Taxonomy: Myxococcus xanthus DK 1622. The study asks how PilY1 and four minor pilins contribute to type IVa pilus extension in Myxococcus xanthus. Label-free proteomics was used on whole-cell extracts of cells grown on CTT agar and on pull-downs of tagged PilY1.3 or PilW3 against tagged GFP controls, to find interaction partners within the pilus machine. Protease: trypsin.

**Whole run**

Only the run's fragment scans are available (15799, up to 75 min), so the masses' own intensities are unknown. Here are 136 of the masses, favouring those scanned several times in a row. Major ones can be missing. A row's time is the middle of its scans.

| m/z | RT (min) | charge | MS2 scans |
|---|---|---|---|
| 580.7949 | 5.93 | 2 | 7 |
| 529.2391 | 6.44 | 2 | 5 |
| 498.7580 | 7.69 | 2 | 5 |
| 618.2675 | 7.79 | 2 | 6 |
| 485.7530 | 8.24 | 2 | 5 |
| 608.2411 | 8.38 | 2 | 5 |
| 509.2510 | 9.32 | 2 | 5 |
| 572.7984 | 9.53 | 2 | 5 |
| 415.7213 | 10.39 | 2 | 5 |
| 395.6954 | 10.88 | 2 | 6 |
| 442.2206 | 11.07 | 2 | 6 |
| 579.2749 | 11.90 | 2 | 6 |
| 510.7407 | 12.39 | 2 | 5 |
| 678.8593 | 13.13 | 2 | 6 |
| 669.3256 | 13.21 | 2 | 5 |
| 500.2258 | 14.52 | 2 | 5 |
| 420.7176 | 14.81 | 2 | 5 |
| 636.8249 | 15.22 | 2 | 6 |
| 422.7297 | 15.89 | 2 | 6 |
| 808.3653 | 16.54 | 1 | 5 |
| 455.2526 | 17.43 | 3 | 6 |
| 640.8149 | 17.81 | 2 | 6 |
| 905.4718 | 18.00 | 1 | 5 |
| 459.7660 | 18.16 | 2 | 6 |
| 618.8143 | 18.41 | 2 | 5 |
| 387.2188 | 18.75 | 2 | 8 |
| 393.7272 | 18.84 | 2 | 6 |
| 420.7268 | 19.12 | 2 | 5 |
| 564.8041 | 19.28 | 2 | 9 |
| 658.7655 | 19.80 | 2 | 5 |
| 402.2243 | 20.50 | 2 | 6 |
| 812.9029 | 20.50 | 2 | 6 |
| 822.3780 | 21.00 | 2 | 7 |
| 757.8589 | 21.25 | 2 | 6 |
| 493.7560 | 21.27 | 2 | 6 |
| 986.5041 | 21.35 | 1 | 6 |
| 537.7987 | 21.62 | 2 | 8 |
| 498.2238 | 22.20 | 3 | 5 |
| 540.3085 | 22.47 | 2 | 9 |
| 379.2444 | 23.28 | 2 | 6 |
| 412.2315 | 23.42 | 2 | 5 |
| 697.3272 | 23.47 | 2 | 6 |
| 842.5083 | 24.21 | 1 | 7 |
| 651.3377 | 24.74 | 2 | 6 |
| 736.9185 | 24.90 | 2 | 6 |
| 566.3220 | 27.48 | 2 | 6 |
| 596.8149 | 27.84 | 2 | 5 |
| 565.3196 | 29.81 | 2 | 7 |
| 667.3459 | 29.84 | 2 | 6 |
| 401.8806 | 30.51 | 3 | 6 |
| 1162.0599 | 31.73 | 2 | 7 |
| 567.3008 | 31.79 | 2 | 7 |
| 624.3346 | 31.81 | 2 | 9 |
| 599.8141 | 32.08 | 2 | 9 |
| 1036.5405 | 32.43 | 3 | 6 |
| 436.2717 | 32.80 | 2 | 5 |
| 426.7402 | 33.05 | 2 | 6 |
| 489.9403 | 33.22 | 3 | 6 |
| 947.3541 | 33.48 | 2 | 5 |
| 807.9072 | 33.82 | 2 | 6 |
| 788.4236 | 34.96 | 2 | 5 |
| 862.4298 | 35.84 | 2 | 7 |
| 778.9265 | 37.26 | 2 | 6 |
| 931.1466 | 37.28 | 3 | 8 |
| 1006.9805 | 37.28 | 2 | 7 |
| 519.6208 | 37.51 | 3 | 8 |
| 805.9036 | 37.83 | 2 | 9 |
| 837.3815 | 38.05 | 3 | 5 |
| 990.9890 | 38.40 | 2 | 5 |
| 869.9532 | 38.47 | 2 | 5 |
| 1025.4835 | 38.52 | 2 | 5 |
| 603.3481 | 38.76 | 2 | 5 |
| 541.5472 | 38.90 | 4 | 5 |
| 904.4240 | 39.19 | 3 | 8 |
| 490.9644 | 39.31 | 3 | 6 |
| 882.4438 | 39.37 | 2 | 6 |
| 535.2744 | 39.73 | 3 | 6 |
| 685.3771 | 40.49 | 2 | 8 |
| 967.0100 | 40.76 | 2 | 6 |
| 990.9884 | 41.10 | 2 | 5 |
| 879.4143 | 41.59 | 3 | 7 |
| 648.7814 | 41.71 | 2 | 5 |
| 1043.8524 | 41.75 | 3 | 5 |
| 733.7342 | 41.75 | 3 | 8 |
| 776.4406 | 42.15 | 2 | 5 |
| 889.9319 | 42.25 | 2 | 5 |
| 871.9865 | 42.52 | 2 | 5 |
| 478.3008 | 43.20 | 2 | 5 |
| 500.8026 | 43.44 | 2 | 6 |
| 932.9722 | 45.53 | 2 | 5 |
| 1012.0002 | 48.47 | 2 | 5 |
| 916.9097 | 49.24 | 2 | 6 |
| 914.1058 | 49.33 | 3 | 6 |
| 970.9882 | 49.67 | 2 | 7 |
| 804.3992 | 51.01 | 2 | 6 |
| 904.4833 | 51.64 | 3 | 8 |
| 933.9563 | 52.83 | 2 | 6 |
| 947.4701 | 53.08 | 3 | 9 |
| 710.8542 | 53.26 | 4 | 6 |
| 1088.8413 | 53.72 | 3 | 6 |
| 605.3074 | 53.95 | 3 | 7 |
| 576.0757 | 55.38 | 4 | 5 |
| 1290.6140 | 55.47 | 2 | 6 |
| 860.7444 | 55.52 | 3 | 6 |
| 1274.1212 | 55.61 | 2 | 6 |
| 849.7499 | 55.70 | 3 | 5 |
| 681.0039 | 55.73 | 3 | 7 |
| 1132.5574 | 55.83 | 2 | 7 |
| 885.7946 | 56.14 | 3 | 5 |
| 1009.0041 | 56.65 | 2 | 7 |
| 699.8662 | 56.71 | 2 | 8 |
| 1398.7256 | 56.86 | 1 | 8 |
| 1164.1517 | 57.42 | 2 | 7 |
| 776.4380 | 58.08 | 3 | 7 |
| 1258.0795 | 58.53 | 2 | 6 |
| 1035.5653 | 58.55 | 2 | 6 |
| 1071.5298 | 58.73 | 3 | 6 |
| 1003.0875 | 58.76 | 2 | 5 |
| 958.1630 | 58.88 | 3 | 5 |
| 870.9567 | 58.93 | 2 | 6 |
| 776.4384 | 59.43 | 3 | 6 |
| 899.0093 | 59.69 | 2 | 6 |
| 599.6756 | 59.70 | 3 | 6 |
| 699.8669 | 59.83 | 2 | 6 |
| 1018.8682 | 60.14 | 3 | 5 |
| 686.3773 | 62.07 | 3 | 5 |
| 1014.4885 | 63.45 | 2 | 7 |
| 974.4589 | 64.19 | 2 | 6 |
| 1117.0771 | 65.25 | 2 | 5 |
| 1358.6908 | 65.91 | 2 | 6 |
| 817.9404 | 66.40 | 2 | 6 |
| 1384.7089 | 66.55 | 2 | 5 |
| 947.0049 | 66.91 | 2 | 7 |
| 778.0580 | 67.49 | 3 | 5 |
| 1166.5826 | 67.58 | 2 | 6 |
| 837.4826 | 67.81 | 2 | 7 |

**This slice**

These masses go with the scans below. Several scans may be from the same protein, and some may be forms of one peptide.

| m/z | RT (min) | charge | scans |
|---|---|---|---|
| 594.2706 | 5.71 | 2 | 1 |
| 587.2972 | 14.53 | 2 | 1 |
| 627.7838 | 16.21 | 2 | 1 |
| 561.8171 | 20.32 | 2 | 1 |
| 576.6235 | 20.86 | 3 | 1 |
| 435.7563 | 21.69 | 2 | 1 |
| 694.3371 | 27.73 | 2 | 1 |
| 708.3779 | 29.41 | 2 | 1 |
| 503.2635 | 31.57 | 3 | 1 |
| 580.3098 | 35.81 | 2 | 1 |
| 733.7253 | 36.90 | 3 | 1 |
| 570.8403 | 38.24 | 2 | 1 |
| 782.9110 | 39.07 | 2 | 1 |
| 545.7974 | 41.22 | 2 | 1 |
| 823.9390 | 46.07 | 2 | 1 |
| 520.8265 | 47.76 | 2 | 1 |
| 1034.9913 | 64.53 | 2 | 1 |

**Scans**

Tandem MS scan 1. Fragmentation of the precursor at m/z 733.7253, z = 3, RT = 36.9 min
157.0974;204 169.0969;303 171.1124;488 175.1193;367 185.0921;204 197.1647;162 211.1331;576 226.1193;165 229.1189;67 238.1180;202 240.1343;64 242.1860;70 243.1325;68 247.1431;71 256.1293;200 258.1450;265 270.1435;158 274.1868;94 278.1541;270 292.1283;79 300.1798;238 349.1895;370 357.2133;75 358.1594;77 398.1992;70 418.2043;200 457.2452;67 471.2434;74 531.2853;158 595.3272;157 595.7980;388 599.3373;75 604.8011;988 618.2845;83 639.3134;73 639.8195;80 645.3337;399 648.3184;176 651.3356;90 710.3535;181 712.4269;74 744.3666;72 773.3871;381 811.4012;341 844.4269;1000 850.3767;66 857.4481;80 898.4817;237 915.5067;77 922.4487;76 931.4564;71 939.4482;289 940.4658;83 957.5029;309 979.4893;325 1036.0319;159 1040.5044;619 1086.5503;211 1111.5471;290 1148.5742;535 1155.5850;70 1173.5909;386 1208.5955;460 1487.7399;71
Candidate peptides:
1) KLDLELADKSEIAQNLNER [99%]
Source protein: PilO (pilO, Q306N4)
Fragment ions: 175.1193 [y1]; 242.1860 [b2]; 357.2133 [b3]; 358.1594 [internal DLE]; 418.2043 [y3]; 471.2434 [internal LDLE]; 531.2853 [y4]; 599.3373 [b5]; 645.3337 [y5]; 651.3356 [y11^2]; 712.4269 [b6]; 744.3666 [y13^2]; 773.3871 [y6]; 844.4269 [y7]; 898.4817 [b8]; 957.5029 [y8]; 979.4893 [y17^2]; 1036.0319 [y18^2]; 1086.5503 [y9]; 1155.5850 [y10-H2O]; 1173.5909 [y10]; 1487.7399 [y13]
Apparently also in the isolation window: GLSPATQTDFVAMK (2+), giving 171.1124 [b2]; 258.1450 [b3]; 278.1541 [y2]; 349.1895 [y3]; 595.3272 [y5]; 710.3535 [y6]; 811.4012 [y7]; 1040.5044 [y9]; 1111.5471 [y10]; 1208.5955 [y11]

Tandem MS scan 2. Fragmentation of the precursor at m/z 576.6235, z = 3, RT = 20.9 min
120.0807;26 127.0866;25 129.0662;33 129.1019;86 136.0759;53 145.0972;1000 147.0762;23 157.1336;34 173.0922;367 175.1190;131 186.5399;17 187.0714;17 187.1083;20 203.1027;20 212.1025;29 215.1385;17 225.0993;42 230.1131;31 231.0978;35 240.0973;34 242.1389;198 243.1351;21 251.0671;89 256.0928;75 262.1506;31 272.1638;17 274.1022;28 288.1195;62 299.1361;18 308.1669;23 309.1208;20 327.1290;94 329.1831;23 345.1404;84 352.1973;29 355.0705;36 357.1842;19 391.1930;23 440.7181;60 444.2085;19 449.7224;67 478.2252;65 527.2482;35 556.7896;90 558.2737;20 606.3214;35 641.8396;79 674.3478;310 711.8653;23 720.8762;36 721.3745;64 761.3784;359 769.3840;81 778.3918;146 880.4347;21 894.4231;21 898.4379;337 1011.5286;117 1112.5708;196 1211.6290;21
Candidate peptides:
1) TADGTAVTLHSPVSSER [99%]
Source protein: Ig-like domain-containing protein (MXAN_4439, Q1D413)
Fragment ions: 145.0972 [a2]; 173.0922 [b2]; 175.1190 [y1]; 187.0714 [internal AD]; 187.1083 [internal VS]; 212.1025 [internal GTA-H2O]; 215.1385 [internal TL]; 225.0993 [internal HS]; 230.1131 [internal GTA]; 256.0928 [internal DGT-H2O]; 274.1022 [internal DGT]; 288.1195 [b3]; 327.1290 [b4-H2O]; 329.1831 [internal GTAV]; 345.1404 [b4]; 352.1973 [internal TLH]; 391.1930 [y3]; 440.7181 [y8-H2O^2]; 449.7224 [y8^2]; 478.2252 [y4]; 556.7896 [y10^2]; 606.3214 [y11^2]; 641.8396 [y12^2]; 674.3478 [y6]; 711.8653 [y14-H2O^2]; 720.8762 [y14^2]; 761.3784 [y7]; 769.3840 [y15-H2O^2]; 778.3918 [y15^2]; 880.4347 [y8-H2O]; 898.4379 [y8]; 1011.5286 [y9]; 1112.5708 [y10]; 1211.6290 [y11]

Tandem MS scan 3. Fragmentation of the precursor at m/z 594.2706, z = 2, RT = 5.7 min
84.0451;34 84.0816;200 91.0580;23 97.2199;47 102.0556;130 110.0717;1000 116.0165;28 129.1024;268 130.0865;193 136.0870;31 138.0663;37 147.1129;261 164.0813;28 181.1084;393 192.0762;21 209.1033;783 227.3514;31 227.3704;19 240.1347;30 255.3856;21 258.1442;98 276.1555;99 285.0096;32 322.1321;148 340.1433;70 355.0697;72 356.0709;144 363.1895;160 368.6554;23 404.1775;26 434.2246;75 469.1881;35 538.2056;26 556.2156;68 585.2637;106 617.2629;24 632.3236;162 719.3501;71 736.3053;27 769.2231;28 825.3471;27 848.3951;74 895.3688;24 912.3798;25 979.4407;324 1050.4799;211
Candidate peptides:
1) HAMESPTASEK [99%]
Source protein: Ig-like domain-containing protein (MXAN_4439, Q1D413)
Fragment ions: 84.0451 [imm(E-H2O)]; 84.0816 [imm(K-NH3)]; 102.0556 [imm(E)]; 110.0717 [imm(H)]; 129.1024 [y1-H2O]; 130.0865 [y1-NH3]; 147.1129 [y1]; 181.1084 [a2]; 209.1033 [b2]; 258.1442 [y2-H2O]; 276.1555 [y2]; 322.1321 [b3-H2O]; 340.1433 [b3]; 363.1895 [y3]; 368.6554 [b7-H2O^2]; 404.1775 [b8-H2O^2]; 434.2246 [y4]; 469.1881 [b4]; 538.2056 [b5-H2O]; 556.2156 [b5]; 585.2637 [precursor-H2O^2]; 632.3236 [y6]; 719.3501 [y7]; 736.3053 [b7-H2O]; 825.3471 [b8]; 848.3951 [y8]; 912.3798 [b9]; 979.4407 [y9]; 1050.4799 [y10]

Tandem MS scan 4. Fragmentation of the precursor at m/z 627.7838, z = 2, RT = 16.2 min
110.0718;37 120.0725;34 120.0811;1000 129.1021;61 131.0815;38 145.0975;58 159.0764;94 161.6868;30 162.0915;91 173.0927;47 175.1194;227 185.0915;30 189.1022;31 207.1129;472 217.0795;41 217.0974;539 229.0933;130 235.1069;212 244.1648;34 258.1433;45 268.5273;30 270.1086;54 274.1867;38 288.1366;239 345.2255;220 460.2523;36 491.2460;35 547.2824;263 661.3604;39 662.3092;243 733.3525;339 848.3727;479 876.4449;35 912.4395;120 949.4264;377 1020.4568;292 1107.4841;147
Candidate peptides:
1) FSATDADSDAVR [99%]
Source protein: Ig-like domain-containing protein (MXAN_4439, Q1D413)
Fragment ions: 120.0811 [imm(F)]; 131.0815 [internal SA-CO]; 145.0975 [internal AT-CO]; 159.0764 [internal SA]; 173.0927 [internal AT]; 175.1194 [y1]; 207.1129 [a2]; 217.0795 [internal TD]; 217.0974 [b2-H2O]; 235.1069 [b2]; 274.1867 [y2]; 288.1366 [b3-H2O]; 345.2255 [y3]; 460.2523 [y4]; 547.2824 [y5]; 662.3092 [y6]; 733.3525 [y7]; 848.3727 [y8]; 949.4264 [y9]; 1020.4568 [y10]; 1107.4841 [y11]

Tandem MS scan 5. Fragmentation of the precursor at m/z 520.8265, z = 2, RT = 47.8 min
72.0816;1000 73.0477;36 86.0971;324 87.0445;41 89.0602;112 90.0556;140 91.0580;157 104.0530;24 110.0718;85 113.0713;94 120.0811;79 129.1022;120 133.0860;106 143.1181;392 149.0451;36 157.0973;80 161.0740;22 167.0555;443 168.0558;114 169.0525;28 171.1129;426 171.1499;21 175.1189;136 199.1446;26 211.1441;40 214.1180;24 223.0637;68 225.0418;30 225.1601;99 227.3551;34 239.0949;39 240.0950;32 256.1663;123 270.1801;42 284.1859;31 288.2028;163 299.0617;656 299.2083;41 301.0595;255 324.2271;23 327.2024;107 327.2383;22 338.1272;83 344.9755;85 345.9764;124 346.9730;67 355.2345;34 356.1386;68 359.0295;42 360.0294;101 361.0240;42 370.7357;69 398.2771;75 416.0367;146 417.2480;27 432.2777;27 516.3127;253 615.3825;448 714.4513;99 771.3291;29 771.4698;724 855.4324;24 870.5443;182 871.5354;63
Candidate peptides:
1) GLVGVVVELR [99%]
Source protein: Ig-like domain-containing protein (MXAN_4439, Q1D413)
Fragment ions: 72.0816 [imm(V)]; 86.0971 [imm(L/I)]; 129.1022 [internal VG-CO]; 143.1181 [a2]; 157.0973 [internal VG]; 171.1129 [b2]; 171.1499 [internal VV-CO]; 175.1189 [y1]; 199.1446 [internal VV]; 256.1663 [internal VGV]; 270.1801 [b3]; 288.2028 [y2]; 299.2083 [a4]; 327.2024 [b4]; 355.2345 [internal VGVV]; 417.2480 [y3]; 516.3127 [y4]; 615.3825 [y5]; 714.4513 [y6]; 771.4698 [y7]; 870.5443 [y8]

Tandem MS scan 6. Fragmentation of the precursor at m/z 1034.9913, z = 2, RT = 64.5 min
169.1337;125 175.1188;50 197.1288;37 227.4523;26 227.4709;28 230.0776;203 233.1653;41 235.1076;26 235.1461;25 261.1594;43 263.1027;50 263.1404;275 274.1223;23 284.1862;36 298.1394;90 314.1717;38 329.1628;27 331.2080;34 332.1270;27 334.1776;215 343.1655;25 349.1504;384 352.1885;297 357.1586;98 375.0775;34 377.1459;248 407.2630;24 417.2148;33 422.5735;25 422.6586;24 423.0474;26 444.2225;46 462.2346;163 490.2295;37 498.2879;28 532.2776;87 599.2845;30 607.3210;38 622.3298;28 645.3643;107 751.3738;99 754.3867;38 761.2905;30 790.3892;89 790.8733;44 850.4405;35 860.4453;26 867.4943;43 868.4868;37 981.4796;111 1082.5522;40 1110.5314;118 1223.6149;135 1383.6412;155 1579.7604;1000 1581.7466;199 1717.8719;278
Candidate peptides:
1) GGDFIPVC[+57.0215]LEMVEQYGVR [99%]
Source protein: non-specific serine/threonine protein kinase (MXAN_4373, Q1D477)
Fragment ions: 169.1337 [internal PV-CO]; 175.1188 [y1]; 197.1288 [internal PV]; 230.0776 [b3]; 233.1653 [internal FI-CO]; 235.1076 [internal DF-CO]; 261.1594 [internal FI]; 263.1027 [internal DF]; 274.1223 [internal C[+57.0215]L]; 331.2080 [y3]; 349.1504 [a4]; 357.1586 [internal PVC[+57.0215]]; 377.1459 [b4]; 462.2346 [a5]; 490.2295 [b5]; 599.2845 [internal PVC[+57.0215]LE]; 622.3298 [y5]; 751.3738 [y6]; 790.3892 [y13^2]; 850.4405 [y7]; 981.4796 [y8]; 1110.5314 [y9]; 1223.6149 [y10]; 1383.6412 [y11]; 1579.7604 [y13]

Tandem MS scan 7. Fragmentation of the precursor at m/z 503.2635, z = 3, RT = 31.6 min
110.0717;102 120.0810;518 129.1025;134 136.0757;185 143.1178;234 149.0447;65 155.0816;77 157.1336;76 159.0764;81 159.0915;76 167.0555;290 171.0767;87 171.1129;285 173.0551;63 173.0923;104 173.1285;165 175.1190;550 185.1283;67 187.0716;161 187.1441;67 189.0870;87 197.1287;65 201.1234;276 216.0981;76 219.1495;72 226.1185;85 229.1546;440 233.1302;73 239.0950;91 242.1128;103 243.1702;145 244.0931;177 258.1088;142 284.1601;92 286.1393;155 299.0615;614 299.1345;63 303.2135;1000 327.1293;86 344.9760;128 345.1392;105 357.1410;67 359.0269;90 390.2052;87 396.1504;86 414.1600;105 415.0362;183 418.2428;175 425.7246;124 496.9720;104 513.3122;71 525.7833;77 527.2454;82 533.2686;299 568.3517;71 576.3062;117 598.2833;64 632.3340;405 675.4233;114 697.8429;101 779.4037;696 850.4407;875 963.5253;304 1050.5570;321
Candidate peptides:
1) IGDATSLAFVDDKR [99%]
Source protein: non-specific serine/threonine protein kinase (MXAN_4373, Q1D477)
Fragment ions: 120.0810 [imm(F)]; 143.1178 [a2]; 155.0816 [internal AT-H2O]; 157.1336 [internal LA-CO]; 159.0764 [internal DA-CO]; 171.0767 [internal TS-H2O]; 171.1129 [b2]; 173.0551 [internal GD]; 173.0923 [internal AT]; 173.1285 [internal SL-CO]; 175.1190 [y1]; 185.1283 [internal LA]; 187.0716 [internal DA]; 189.0870 [internal TS]; 201.1234 [internal SL]; 244.0931 [internal GDA]; 286.1393 [b3]; 303.2135 [y2]; 345.1392 [internal GDAT]; 390.2052 [y6^2]; 418.2428 [y3]; 425.7246 [y7^2]; 525.7833 [y9^2]; 527.2454 [b6-H2O]; 533.2686 [y4]; 576.3062 [y10^2]; 632.3340 [y5]; 697.8429 [y13^2]; 779.4037 [y6]; 850.4407 [y7]; 963.5253 [y8]; 1050.5570 [y9]

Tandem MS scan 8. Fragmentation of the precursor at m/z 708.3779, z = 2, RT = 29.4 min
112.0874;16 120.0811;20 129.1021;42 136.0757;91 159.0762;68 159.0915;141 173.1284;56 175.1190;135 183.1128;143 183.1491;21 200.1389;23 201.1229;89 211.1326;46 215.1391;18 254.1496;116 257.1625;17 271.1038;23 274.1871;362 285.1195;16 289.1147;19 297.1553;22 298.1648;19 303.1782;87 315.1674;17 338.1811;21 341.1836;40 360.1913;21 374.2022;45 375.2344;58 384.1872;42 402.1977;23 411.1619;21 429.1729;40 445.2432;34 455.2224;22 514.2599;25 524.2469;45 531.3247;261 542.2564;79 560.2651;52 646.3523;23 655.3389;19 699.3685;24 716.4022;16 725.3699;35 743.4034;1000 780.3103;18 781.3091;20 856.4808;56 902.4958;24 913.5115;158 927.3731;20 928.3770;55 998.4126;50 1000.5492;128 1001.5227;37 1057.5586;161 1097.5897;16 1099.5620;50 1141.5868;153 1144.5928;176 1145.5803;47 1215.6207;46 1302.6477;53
Candidate peptides:
1) LSASGSGIPDGVTVR [99%]
Source protein: Ig-like domain-containing protein (MXAN_4439, Q1D413)
Fragment ions: 112.0874 [imm(R-NH3)]; 159.0762 [internal SA]; 173.1284 [a2]; 175.1190 [y1]; 183.1128 [b2-H2O]; 201.1229 [b2]; 254.1496 [b3-H2O]; 257.1625 [y2-NH3]; 274.1871 [y2]; 289.1147 [internal SGSG]; 315.1674 [internal GSGI]; 341.1836 [b4-H2O]; 375.2344 [y3]; 531.3247 [y5]; 542.2564 [b7-H2O]; 560.2651 [b7]; 646.3523 [y6]; 655.3389 [b8-H2O]; 699.3685 [precursor-H2O^2]; 743.4034 [y7]; 856.4808 [y8]; 913.5115 [y9]; 1000.5492 [y10]; 1057.5586 [y11]; 1144.5928 [y12]; 1215.6207 [y13]; 1302.6477 [y14]

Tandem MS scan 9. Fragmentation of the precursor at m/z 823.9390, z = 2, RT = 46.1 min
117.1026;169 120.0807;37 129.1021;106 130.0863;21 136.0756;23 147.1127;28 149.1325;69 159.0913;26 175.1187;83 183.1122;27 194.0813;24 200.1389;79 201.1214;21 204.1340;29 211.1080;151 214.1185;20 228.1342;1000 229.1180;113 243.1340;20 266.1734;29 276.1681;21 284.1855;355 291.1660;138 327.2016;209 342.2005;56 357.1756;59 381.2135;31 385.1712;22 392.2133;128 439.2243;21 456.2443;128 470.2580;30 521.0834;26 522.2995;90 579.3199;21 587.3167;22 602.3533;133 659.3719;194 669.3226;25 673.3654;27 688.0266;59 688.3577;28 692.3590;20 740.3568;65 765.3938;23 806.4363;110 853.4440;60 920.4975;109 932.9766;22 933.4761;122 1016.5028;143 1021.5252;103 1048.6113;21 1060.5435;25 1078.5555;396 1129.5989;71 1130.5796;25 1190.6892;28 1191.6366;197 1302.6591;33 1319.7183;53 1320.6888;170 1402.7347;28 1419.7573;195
Candidate peptides:
1) VQVELGTNFGPLTSGK [99%]
Source protein: non-specific serine/threonine protein kinase (MXAN_4373, Q1D477)
Fragment ions: 120.0807 [imm(F)]; 129.1021 [y1-H2O]; 130.0863 [y1-NH3]; 147.1127 [y1]; 200.1389 [a2]; 201.1214 [internal VE-CO]; 204.1340 [y2]; 211.1080 [b2-NH3]; 228.1342 [b2]; 229.1180 [internal VE]; 243.1340 [internal EL]; 291.1660 [y3]; 327.2016 [b3]; 342.2005 [internal VEL]; 357.1756 [internal QVE]; 392.2133 [y4]; 439.2243 [b4-NH3]; 456.2443 [b4]; 470.2580 [internal QVEL]; 587.3167 [y12-H2O^2]; 602.3533 [y6]; 659.3719 [y7]; 765.3938 [y15-H2O^2]; 806.4363 [y8]; 1021.5252 [y10]; 1060.5435 [y11-H2O]; 1078.5555 [y11]; 1191.6366 [y12]; 1302.6591 [y13-H2O]; 1320.6888 [y13]; 1402.7347 [y14-NH3]; 1419.7573 [y14]

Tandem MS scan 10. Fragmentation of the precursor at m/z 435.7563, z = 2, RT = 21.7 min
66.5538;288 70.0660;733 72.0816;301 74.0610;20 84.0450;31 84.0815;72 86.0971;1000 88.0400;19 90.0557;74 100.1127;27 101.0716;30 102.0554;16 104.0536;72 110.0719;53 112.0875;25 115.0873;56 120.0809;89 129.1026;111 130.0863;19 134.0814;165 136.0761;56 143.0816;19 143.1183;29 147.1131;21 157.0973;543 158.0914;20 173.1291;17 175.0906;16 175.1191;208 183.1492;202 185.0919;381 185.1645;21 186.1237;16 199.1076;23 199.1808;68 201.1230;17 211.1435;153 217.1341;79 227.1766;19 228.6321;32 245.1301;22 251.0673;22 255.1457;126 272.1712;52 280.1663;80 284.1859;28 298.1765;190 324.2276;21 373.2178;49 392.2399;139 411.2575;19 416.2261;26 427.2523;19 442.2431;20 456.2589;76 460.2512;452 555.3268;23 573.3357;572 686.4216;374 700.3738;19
Candidate peptides:
1) SPLLSTPR [99%]
Source protein: Ig-like domain-containing protein (MXAN_4439, Q1D413)
Fragment ions: 70.0660 [imm(P)]; 74.0610 [imm(T)]; 86.0971 [imm(L/I)]; 112.0875 [imm(R-NH3)]; 157.0973 [a2]; 158.0914 [y1-NH3]; 173.1291 [internal LS-CO]; 175.1191 [y1]; 183.1492 [internal PL-CO]; 185.0919 [b2]; 199.1076 [internal TP]; 199.1808 [internal LL-CO]; 201.1230 [internal LS]; 211.1435 [internal PL]; 227.1766 [internal LL]; 255.1457 [y2-NH3]; 272.1712 [y2]; 280.1663 [b3-H2O]; 298.1765 [b3]; 324.2276 [internal PLL]; 373.2178 [y3]; 392.2399 [y7^2]; 411.2575 [b4]; 442.2431 [y4-H2O]; 460.2512 [y4]; 555.3268 [y5-H2O]; 573.3357 [y5]; 686.4216 [y6]

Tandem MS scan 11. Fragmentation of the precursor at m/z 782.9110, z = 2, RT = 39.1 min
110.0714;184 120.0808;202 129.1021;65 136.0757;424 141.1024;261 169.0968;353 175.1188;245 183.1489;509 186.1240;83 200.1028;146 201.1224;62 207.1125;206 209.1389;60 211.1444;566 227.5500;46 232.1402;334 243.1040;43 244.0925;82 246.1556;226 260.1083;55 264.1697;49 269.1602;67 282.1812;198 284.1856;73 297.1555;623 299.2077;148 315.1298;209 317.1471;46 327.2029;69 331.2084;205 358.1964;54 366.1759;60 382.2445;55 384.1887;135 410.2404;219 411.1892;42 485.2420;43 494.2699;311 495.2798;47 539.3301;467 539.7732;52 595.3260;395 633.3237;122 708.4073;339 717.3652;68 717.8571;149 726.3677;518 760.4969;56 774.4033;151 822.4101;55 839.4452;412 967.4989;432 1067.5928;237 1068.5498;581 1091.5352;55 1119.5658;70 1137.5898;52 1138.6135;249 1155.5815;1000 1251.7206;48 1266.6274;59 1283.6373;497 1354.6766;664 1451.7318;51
Candidate peptides:
1) LPAQSTQMLTYVGR [99%]
Source protein: Ig-like domain-containing protein (MXAN_4439, Q1D413)
Fragment ions: 136.0757 [imm(Y)]; 141.1024 [internal PA-CO]; 169.0968 [internal PA]; 175.1188 [y1]; 183.1489 [a2]; 200.1028 [internal AQ]; 211.1444 [b2]; 232.1402 [y2]; 260.1083 [internal QM]; 264.1697 [b3-H2O]; 282.1812 [b3]; 297.1555 [internal PAQ]; 317.1471 [internal QST]; 331.2084 [y3]; 382.2445 [a4]; 384.1887 [internal PAQS]; 410.2404 [b4]; 494.2699 [y4]; 595.3260 [y5]; 633.3237 [y11-H2O^2]; 708.4073 [y6]; 717.3652 [y13-H2O^2]; 717.8571 [y13-NH3^2]; 726.3677 [b7]; 774.4033 [precursor-NH3^2]; 822.4101 [y7-NH3]; 839.4452 [y7]; 967.4989 [y8]; 1068.5498 [y9]; 1155.5815 [y10]; 1266.6274 [y11-NH3]; 1283.6373 [y11]; 1354.6766 [y12]; 1451.7318 [y13]

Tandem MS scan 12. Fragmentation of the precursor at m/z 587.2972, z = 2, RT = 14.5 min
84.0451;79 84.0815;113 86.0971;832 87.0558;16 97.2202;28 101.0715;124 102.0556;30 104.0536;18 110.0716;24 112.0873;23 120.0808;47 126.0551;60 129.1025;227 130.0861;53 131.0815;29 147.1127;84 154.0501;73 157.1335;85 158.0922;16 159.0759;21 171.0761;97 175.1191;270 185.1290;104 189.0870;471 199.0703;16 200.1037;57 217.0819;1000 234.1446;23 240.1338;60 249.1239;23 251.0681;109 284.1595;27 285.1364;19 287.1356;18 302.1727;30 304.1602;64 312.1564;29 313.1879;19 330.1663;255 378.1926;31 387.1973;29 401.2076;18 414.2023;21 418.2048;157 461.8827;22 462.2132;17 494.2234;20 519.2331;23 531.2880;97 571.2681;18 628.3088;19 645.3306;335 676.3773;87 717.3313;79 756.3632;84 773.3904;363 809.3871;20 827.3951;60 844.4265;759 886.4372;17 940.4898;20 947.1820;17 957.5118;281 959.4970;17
Relative to scan 1, this peptide measures about 1025.57 Da lighter. Shared peaks include that scan's y1, y3, y4, y5, y6, y7 and y8.
Candidate peptides:
1) SEIAQNLNER [99%]
Source protein: PilO (pilO, Q306N4)
Fragment ions: 84.0451 [imm(E-H2O)]; 86.0971 [imm(L/I)]; 87.0558 [imm(N)]; 101.0715 [imm(Q)]; 102.0556 [imm(E)]; 112.0873 [imm(R-NH3)]; 157.1335 [internal IA-CO]; 158.0922 [y1-NH3]; 175.1191 [y1]; 185.1290 [internal IA]; 189.0870 [a2]; 199.0703 [b2-H2O]; 200.1037 [internal AQ]; 217.0819 [b2]; 287.1356 [y2-NH3]; 302.1727 [a3]; 304.1602 [y2]; 312.1564 [b3-H2O]; 313.1879 [internal IAQ]; 330.1663 [b3]; 378.1926 [y6-H2O^2]; 387.1973 [y6^2]; 401.2076 [b4]; 414.2023 [y7-NH3^2]; 418.2048 [y3]; 531.2880 [y4]; 628.3088 [y5-NH3]; 645.3306 [y5]; 756.3632 [y6-NH3]; 773.3904 [y6]; 827.3951 [y7-NH3]; 844.4265 [y7]; 940.4898 [y8-NH3]; 957.5118 [y8]

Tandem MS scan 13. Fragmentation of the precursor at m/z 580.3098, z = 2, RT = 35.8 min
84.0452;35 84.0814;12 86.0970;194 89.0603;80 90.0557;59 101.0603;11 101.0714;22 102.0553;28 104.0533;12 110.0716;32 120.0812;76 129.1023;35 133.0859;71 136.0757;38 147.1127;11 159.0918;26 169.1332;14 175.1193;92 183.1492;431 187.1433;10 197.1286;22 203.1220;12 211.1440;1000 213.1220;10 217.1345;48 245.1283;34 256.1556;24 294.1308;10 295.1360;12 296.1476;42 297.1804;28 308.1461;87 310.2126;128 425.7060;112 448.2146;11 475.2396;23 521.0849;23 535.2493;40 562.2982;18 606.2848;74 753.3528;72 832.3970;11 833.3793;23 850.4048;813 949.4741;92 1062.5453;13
Candidate peptides:
1) PLVPFASGSER [99%]
Source protein: Ig-like domain-containing protein (MXAN_4439, Q1D413)
Fragment ions: 84.0452 [imm(E-H2O)]; 86.0970 [imm(L/I)]; 102.0553 [imm(E)]; 120.0812 [imm(F)]; 169.1332 [internal VP-CO]; 175.1193 [y1]; 183.1492 [a2]; 197.1286 [internal VP]; 211.1440 [b2]; 217.1345 [internal PF-CO]; 245.1283 [internal PF]; 295.1360 [y6-NH3^2]; 310.2126 [b3]; 425.7060 [y8^2]; 448.2146 [y4]; 475.2396 [y9^2]; 535.2493 [y5]; 606.2848 [y6]; 753.3528 [y7]; 832.3970 [y8-H2O]; 833.3793 [y8-NH3]; 850.4048 [y8]; 949.4741 [y9]

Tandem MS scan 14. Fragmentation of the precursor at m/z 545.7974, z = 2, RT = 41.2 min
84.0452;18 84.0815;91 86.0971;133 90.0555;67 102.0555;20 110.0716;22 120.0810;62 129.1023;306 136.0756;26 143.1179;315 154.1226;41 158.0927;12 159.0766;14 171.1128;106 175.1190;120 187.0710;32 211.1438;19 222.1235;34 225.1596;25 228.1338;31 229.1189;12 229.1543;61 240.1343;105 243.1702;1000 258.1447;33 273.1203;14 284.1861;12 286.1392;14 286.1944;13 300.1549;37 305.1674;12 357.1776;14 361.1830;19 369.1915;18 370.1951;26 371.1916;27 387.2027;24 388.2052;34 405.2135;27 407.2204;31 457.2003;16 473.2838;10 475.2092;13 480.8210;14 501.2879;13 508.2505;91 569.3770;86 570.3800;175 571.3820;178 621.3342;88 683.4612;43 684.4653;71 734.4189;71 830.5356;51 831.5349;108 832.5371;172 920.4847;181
Candidate peptides:
1) AVGELIFADR [99%]
Source protein: non-specific serine/threonine protein kinase (MXAN_4373, Q1D477)
Fragment ions: 84.0452 [imm(E-H2O)]; 86.0971 [imm(L/I)]; 102.0555 [imm(E)]; 120.0810 [imm(F)]; 143.1179 [a2]; 158.0927 [y1-NH3]; 171.1128 [b2]; 175.1190 [y1]; 228.1338 [b3]; 273.1203 [y2-NH3]; 286.1392 [internal VGE]; 300.1549 [internal GEL]; 357.1776 [b4]; 361.1830 [y3]; 508.2505 [y4]; 621.3342 [y5]; 734.4189 [y6]; 920.4847 [y8]

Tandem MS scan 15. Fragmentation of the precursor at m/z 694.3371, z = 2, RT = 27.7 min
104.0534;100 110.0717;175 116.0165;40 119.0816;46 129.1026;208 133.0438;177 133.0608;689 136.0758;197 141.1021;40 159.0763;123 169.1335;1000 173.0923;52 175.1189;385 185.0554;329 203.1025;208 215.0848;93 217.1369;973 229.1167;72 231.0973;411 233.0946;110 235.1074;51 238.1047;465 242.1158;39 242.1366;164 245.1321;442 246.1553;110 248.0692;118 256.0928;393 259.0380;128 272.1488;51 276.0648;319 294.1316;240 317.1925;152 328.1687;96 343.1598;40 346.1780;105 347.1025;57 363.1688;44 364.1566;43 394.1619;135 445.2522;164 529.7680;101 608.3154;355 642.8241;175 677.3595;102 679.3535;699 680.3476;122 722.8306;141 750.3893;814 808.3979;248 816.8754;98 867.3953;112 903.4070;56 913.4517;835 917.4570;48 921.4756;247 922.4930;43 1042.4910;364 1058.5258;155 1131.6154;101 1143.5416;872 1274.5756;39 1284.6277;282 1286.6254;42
Candidate peptides:
1) LMTEYAAYQAAR [99%]
Source protein: Pilus biogenesis protein, TadE family (MXAN_4660, Q1D3E7)
Fragment ions: 104.0534 [imm(M)]; 136.0758 [imm(Y)]; 175.1189 [y1]; 203.1025 [internal TE-CO]; 215.0848 [internal MT-H2O]; 217.1369 [a2]; 231.0973 [internal TE]; 233.0946 [internal MT]; 235.1074 [internal YA]; 245.1321 [b2]; 246.1553 [y2]; 317.1925 [y3]; 328.1687 [b3-H2O]; 346.1780 [b3]; 363.1688 [internal AYQ]; 394.1619 [internal TEY]; 445.2522 [y4]; 608.3154 [y5]; 679.3535 [y6]; 750.3893 [y7]; 913.4517 [y8]; 1042.4910 [y9]; 1143.5416 [y10]; 1274.5756 [y11]
Apparently also in the isolation window: DC[+57.0215]ATSTC[+57.0215]PEHLESQFAAR (3+), giving 276.0648 [b2]; 347.1025 [b3]; 808.3979 [y7]; 921.4756 [y8]; 1284.6277 [y11]

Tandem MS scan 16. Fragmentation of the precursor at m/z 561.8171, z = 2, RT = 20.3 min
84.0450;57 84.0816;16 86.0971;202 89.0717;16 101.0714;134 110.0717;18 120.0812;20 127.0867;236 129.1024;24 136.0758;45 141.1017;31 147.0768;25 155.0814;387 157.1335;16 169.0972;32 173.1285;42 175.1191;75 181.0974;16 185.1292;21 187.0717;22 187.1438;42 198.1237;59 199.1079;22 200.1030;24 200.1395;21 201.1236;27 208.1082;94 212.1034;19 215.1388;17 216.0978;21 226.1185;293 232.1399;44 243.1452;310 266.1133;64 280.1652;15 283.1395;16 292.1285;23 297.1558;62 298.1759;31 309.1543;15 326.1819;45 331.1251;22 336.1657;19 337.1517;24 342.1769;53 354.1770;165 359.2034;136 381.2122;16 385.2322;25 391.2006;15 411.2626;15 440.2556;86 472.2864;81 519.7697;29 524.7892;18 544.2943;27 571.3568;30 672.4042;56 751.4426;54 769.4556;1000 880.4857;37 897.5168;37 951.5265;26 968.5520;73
Candidate peptides:
1) GPAQPTVLPSR [99%]
Source protein: Ig-like domain-containing protein (MXAN_4439, Q1D413)
Fragment ions: 84.0450 [imm(Q-NH3)]; 86.0971 [imm(L/I)]; 101.0714 [imm(Q)]; 127.0867 [a2]; 141.1017 [internal PA-CO]; 155.0814 [b2]; 169.0972 [internal PA]; 173.1285 [internal TV-CO]; 175.1191 [y1]; 181.0974 [internal PT-H2O]; 198.1237 [a3]; 199.1079 [internal PT]; 200.1030 [internal AQ]; 201.1236 [internal TV]; 208.1082 [b3-H2O]; 226.1185 [b3]; 280.1652 [internal PTV-H2O]; 297.1558 [internal PAQ]; 298.1759 [internal PTV]; 326.1819 [a4]; 336.1657 [b4-H2O]; 337.1517 [b4-NH3]; 342.1769 [y3-NH3]; 354.1770 [b4]; 359.2034 [y3]; 385.2322 [y7^2]; 411.2626 [internal PTVL]; 440.2556 [y8-H2O^2]; 472.2864 [y4]; 524.7892 [y10-NH3^2]; 571.3568 [y5]; 672.4042 [y6]; 751.4426 [y7-H2O]; 769.4556 [y7]; 880.4857 [y8-NH3]; 897.5168 [y8]; 951.5265 [y9-NH3]; 968.5520 [y9]

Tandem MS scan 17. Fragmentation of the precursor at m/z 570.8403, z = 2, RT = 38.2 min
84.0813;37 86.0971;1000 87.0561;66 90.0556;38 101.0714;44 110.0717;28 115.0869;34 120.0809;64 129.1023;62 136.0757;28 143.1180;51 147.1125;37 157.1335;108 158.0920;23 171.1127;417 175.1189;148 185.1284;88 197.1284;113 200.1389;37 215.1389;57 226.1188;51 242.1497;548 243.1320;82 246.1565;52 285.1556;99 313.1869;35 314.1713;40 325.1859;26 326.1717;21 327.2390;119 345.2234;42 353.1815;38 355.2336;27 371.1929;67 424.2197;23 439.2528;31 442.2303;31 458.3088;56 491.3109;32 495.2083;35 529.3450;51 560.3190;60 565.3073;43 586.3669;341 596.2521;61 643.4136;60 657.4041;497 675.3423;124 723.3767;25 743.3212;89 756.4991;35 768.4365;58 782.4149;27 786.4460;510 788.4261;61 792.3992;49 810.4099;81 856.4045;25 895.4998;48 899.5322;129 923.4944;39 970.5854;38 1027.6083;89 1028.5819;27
Candidate peptides:
1) LGALEAGALVAR [99%]
Source protein: Ig-like domain-containing protein (MXAN_4439, Q1D413)
Fragment ions: 86.0971 [imm(L/I)]; 143.1180 [a2]; 157.1335 [internal AL-CO]; 158.0920 [y1-NH3]; 171.1127 [b2]; 175.1189 [y1]; 185.1284 [internal AL]; 215.1389 [internal LE-CO]; 242.1497 [b3]; 243.1320 [internal LE]; 246.1565 [y2]; 313.1869 [internal AGAL]; 314.1713 [internal ALE]; 327.2390 [a4]; 345.2234 [y3]; 355.2336 [b4]; 371.1929 [internal GALE]; 458.3088 [y4]; 529.3450 [y5]; 586.3669 [y6]; 657.4041 [y7]; 768.4365 [y8-H2O]; 786.4460 [y8]; 899.5322 [y9]

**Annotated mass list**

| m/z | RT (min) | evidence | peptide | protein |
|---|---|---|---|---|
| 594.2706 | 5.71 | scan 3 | HAMESPTASEK | Ig-like domain-containing protein (Q1D413) |
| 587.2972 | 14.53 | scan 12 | SEIAQNLNER | pilO |
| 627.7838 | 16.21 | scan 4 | FSATDADSDAVR | Ig-like domain-containing protein (Q1D413) |
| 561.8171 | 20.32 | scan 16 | GPAQPTVLPSR | Ig-like domain-containing protein (Q1D413) |
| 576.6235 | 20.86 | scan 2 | TADGTAVTLHSPVSSER | Ig-like domain-containing protein (Q1D413) |
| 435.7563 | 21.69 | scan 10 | SPLLSTPR | Ig-like domain-containing protein (Q1D413) |
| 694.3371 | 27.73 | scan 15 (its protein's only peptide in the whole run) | LMTEYAAYQAAR | Pilus biogenesis protein, TadE family (Q1D3E7) (rests on one peptide) |
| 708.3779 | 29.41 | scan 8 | LSASGSGIPDGVTVR | Ig-like domain-containing protein (Q1D413) |
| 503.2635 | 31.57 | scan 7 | IGDATSLAFVDDKR | non-specific serine/threonine protein kinase (Q1D477) |
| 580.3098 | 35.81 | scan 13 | PLVPFASGSER | Ig-like domain-containing protein (Q1D413) |
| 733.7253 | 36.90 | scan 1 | KLDLELADKSEIAQNLNER | pilO |
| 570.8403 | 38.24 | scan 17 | LGALEAGALVAR | Ig-like domain-containing protein (Q1D413) |
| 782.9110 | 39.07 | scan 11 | LPAQSTQMLTYVGR | Ig-like domain-containing protein (Q1D413) |
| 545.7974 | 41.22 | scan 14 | AVGELIFADR | non-specific serine/threonine protein kinase (Q1D477) |
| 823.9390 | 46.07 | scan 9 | VQVELGTNFGPLTSGK | non-specific serine/threonine protein kinase (Q1D477) |
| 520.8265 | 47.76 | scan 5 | GLVGVVVELR | Ig-like domain-containing protein (Q1D413) |
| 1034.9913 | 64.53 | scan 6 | GGDFIPVC[+57.0215]LEMVEQYGVR | non-specific serine/threonine protein kinase (Q1D477) |

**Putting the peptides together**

- Scans 1 and 12: 2 peptides of PilO (pilO, Q306N4). These scans cover residues 52-70 of its 205 residues.
- Scans 2, 3, 4, 5, 8, 10, 11, 13, 16 and 17: 10 peptides of Ig-like domain-containing protein (MXAN_4439, Q1D413). These scans cover residues 377-388, 457-467, 561-571, 606-637, 788-799, 891-911 and 960-981 of its 1031 residues.
- Scans 6, 7, 9 and 14: 4 peptides of non-specific serine/threonine protein kinase (MXAN_4373, Q1D477). These scans cover residues 505-518, 530-555 and 567-584 of its 613 residues.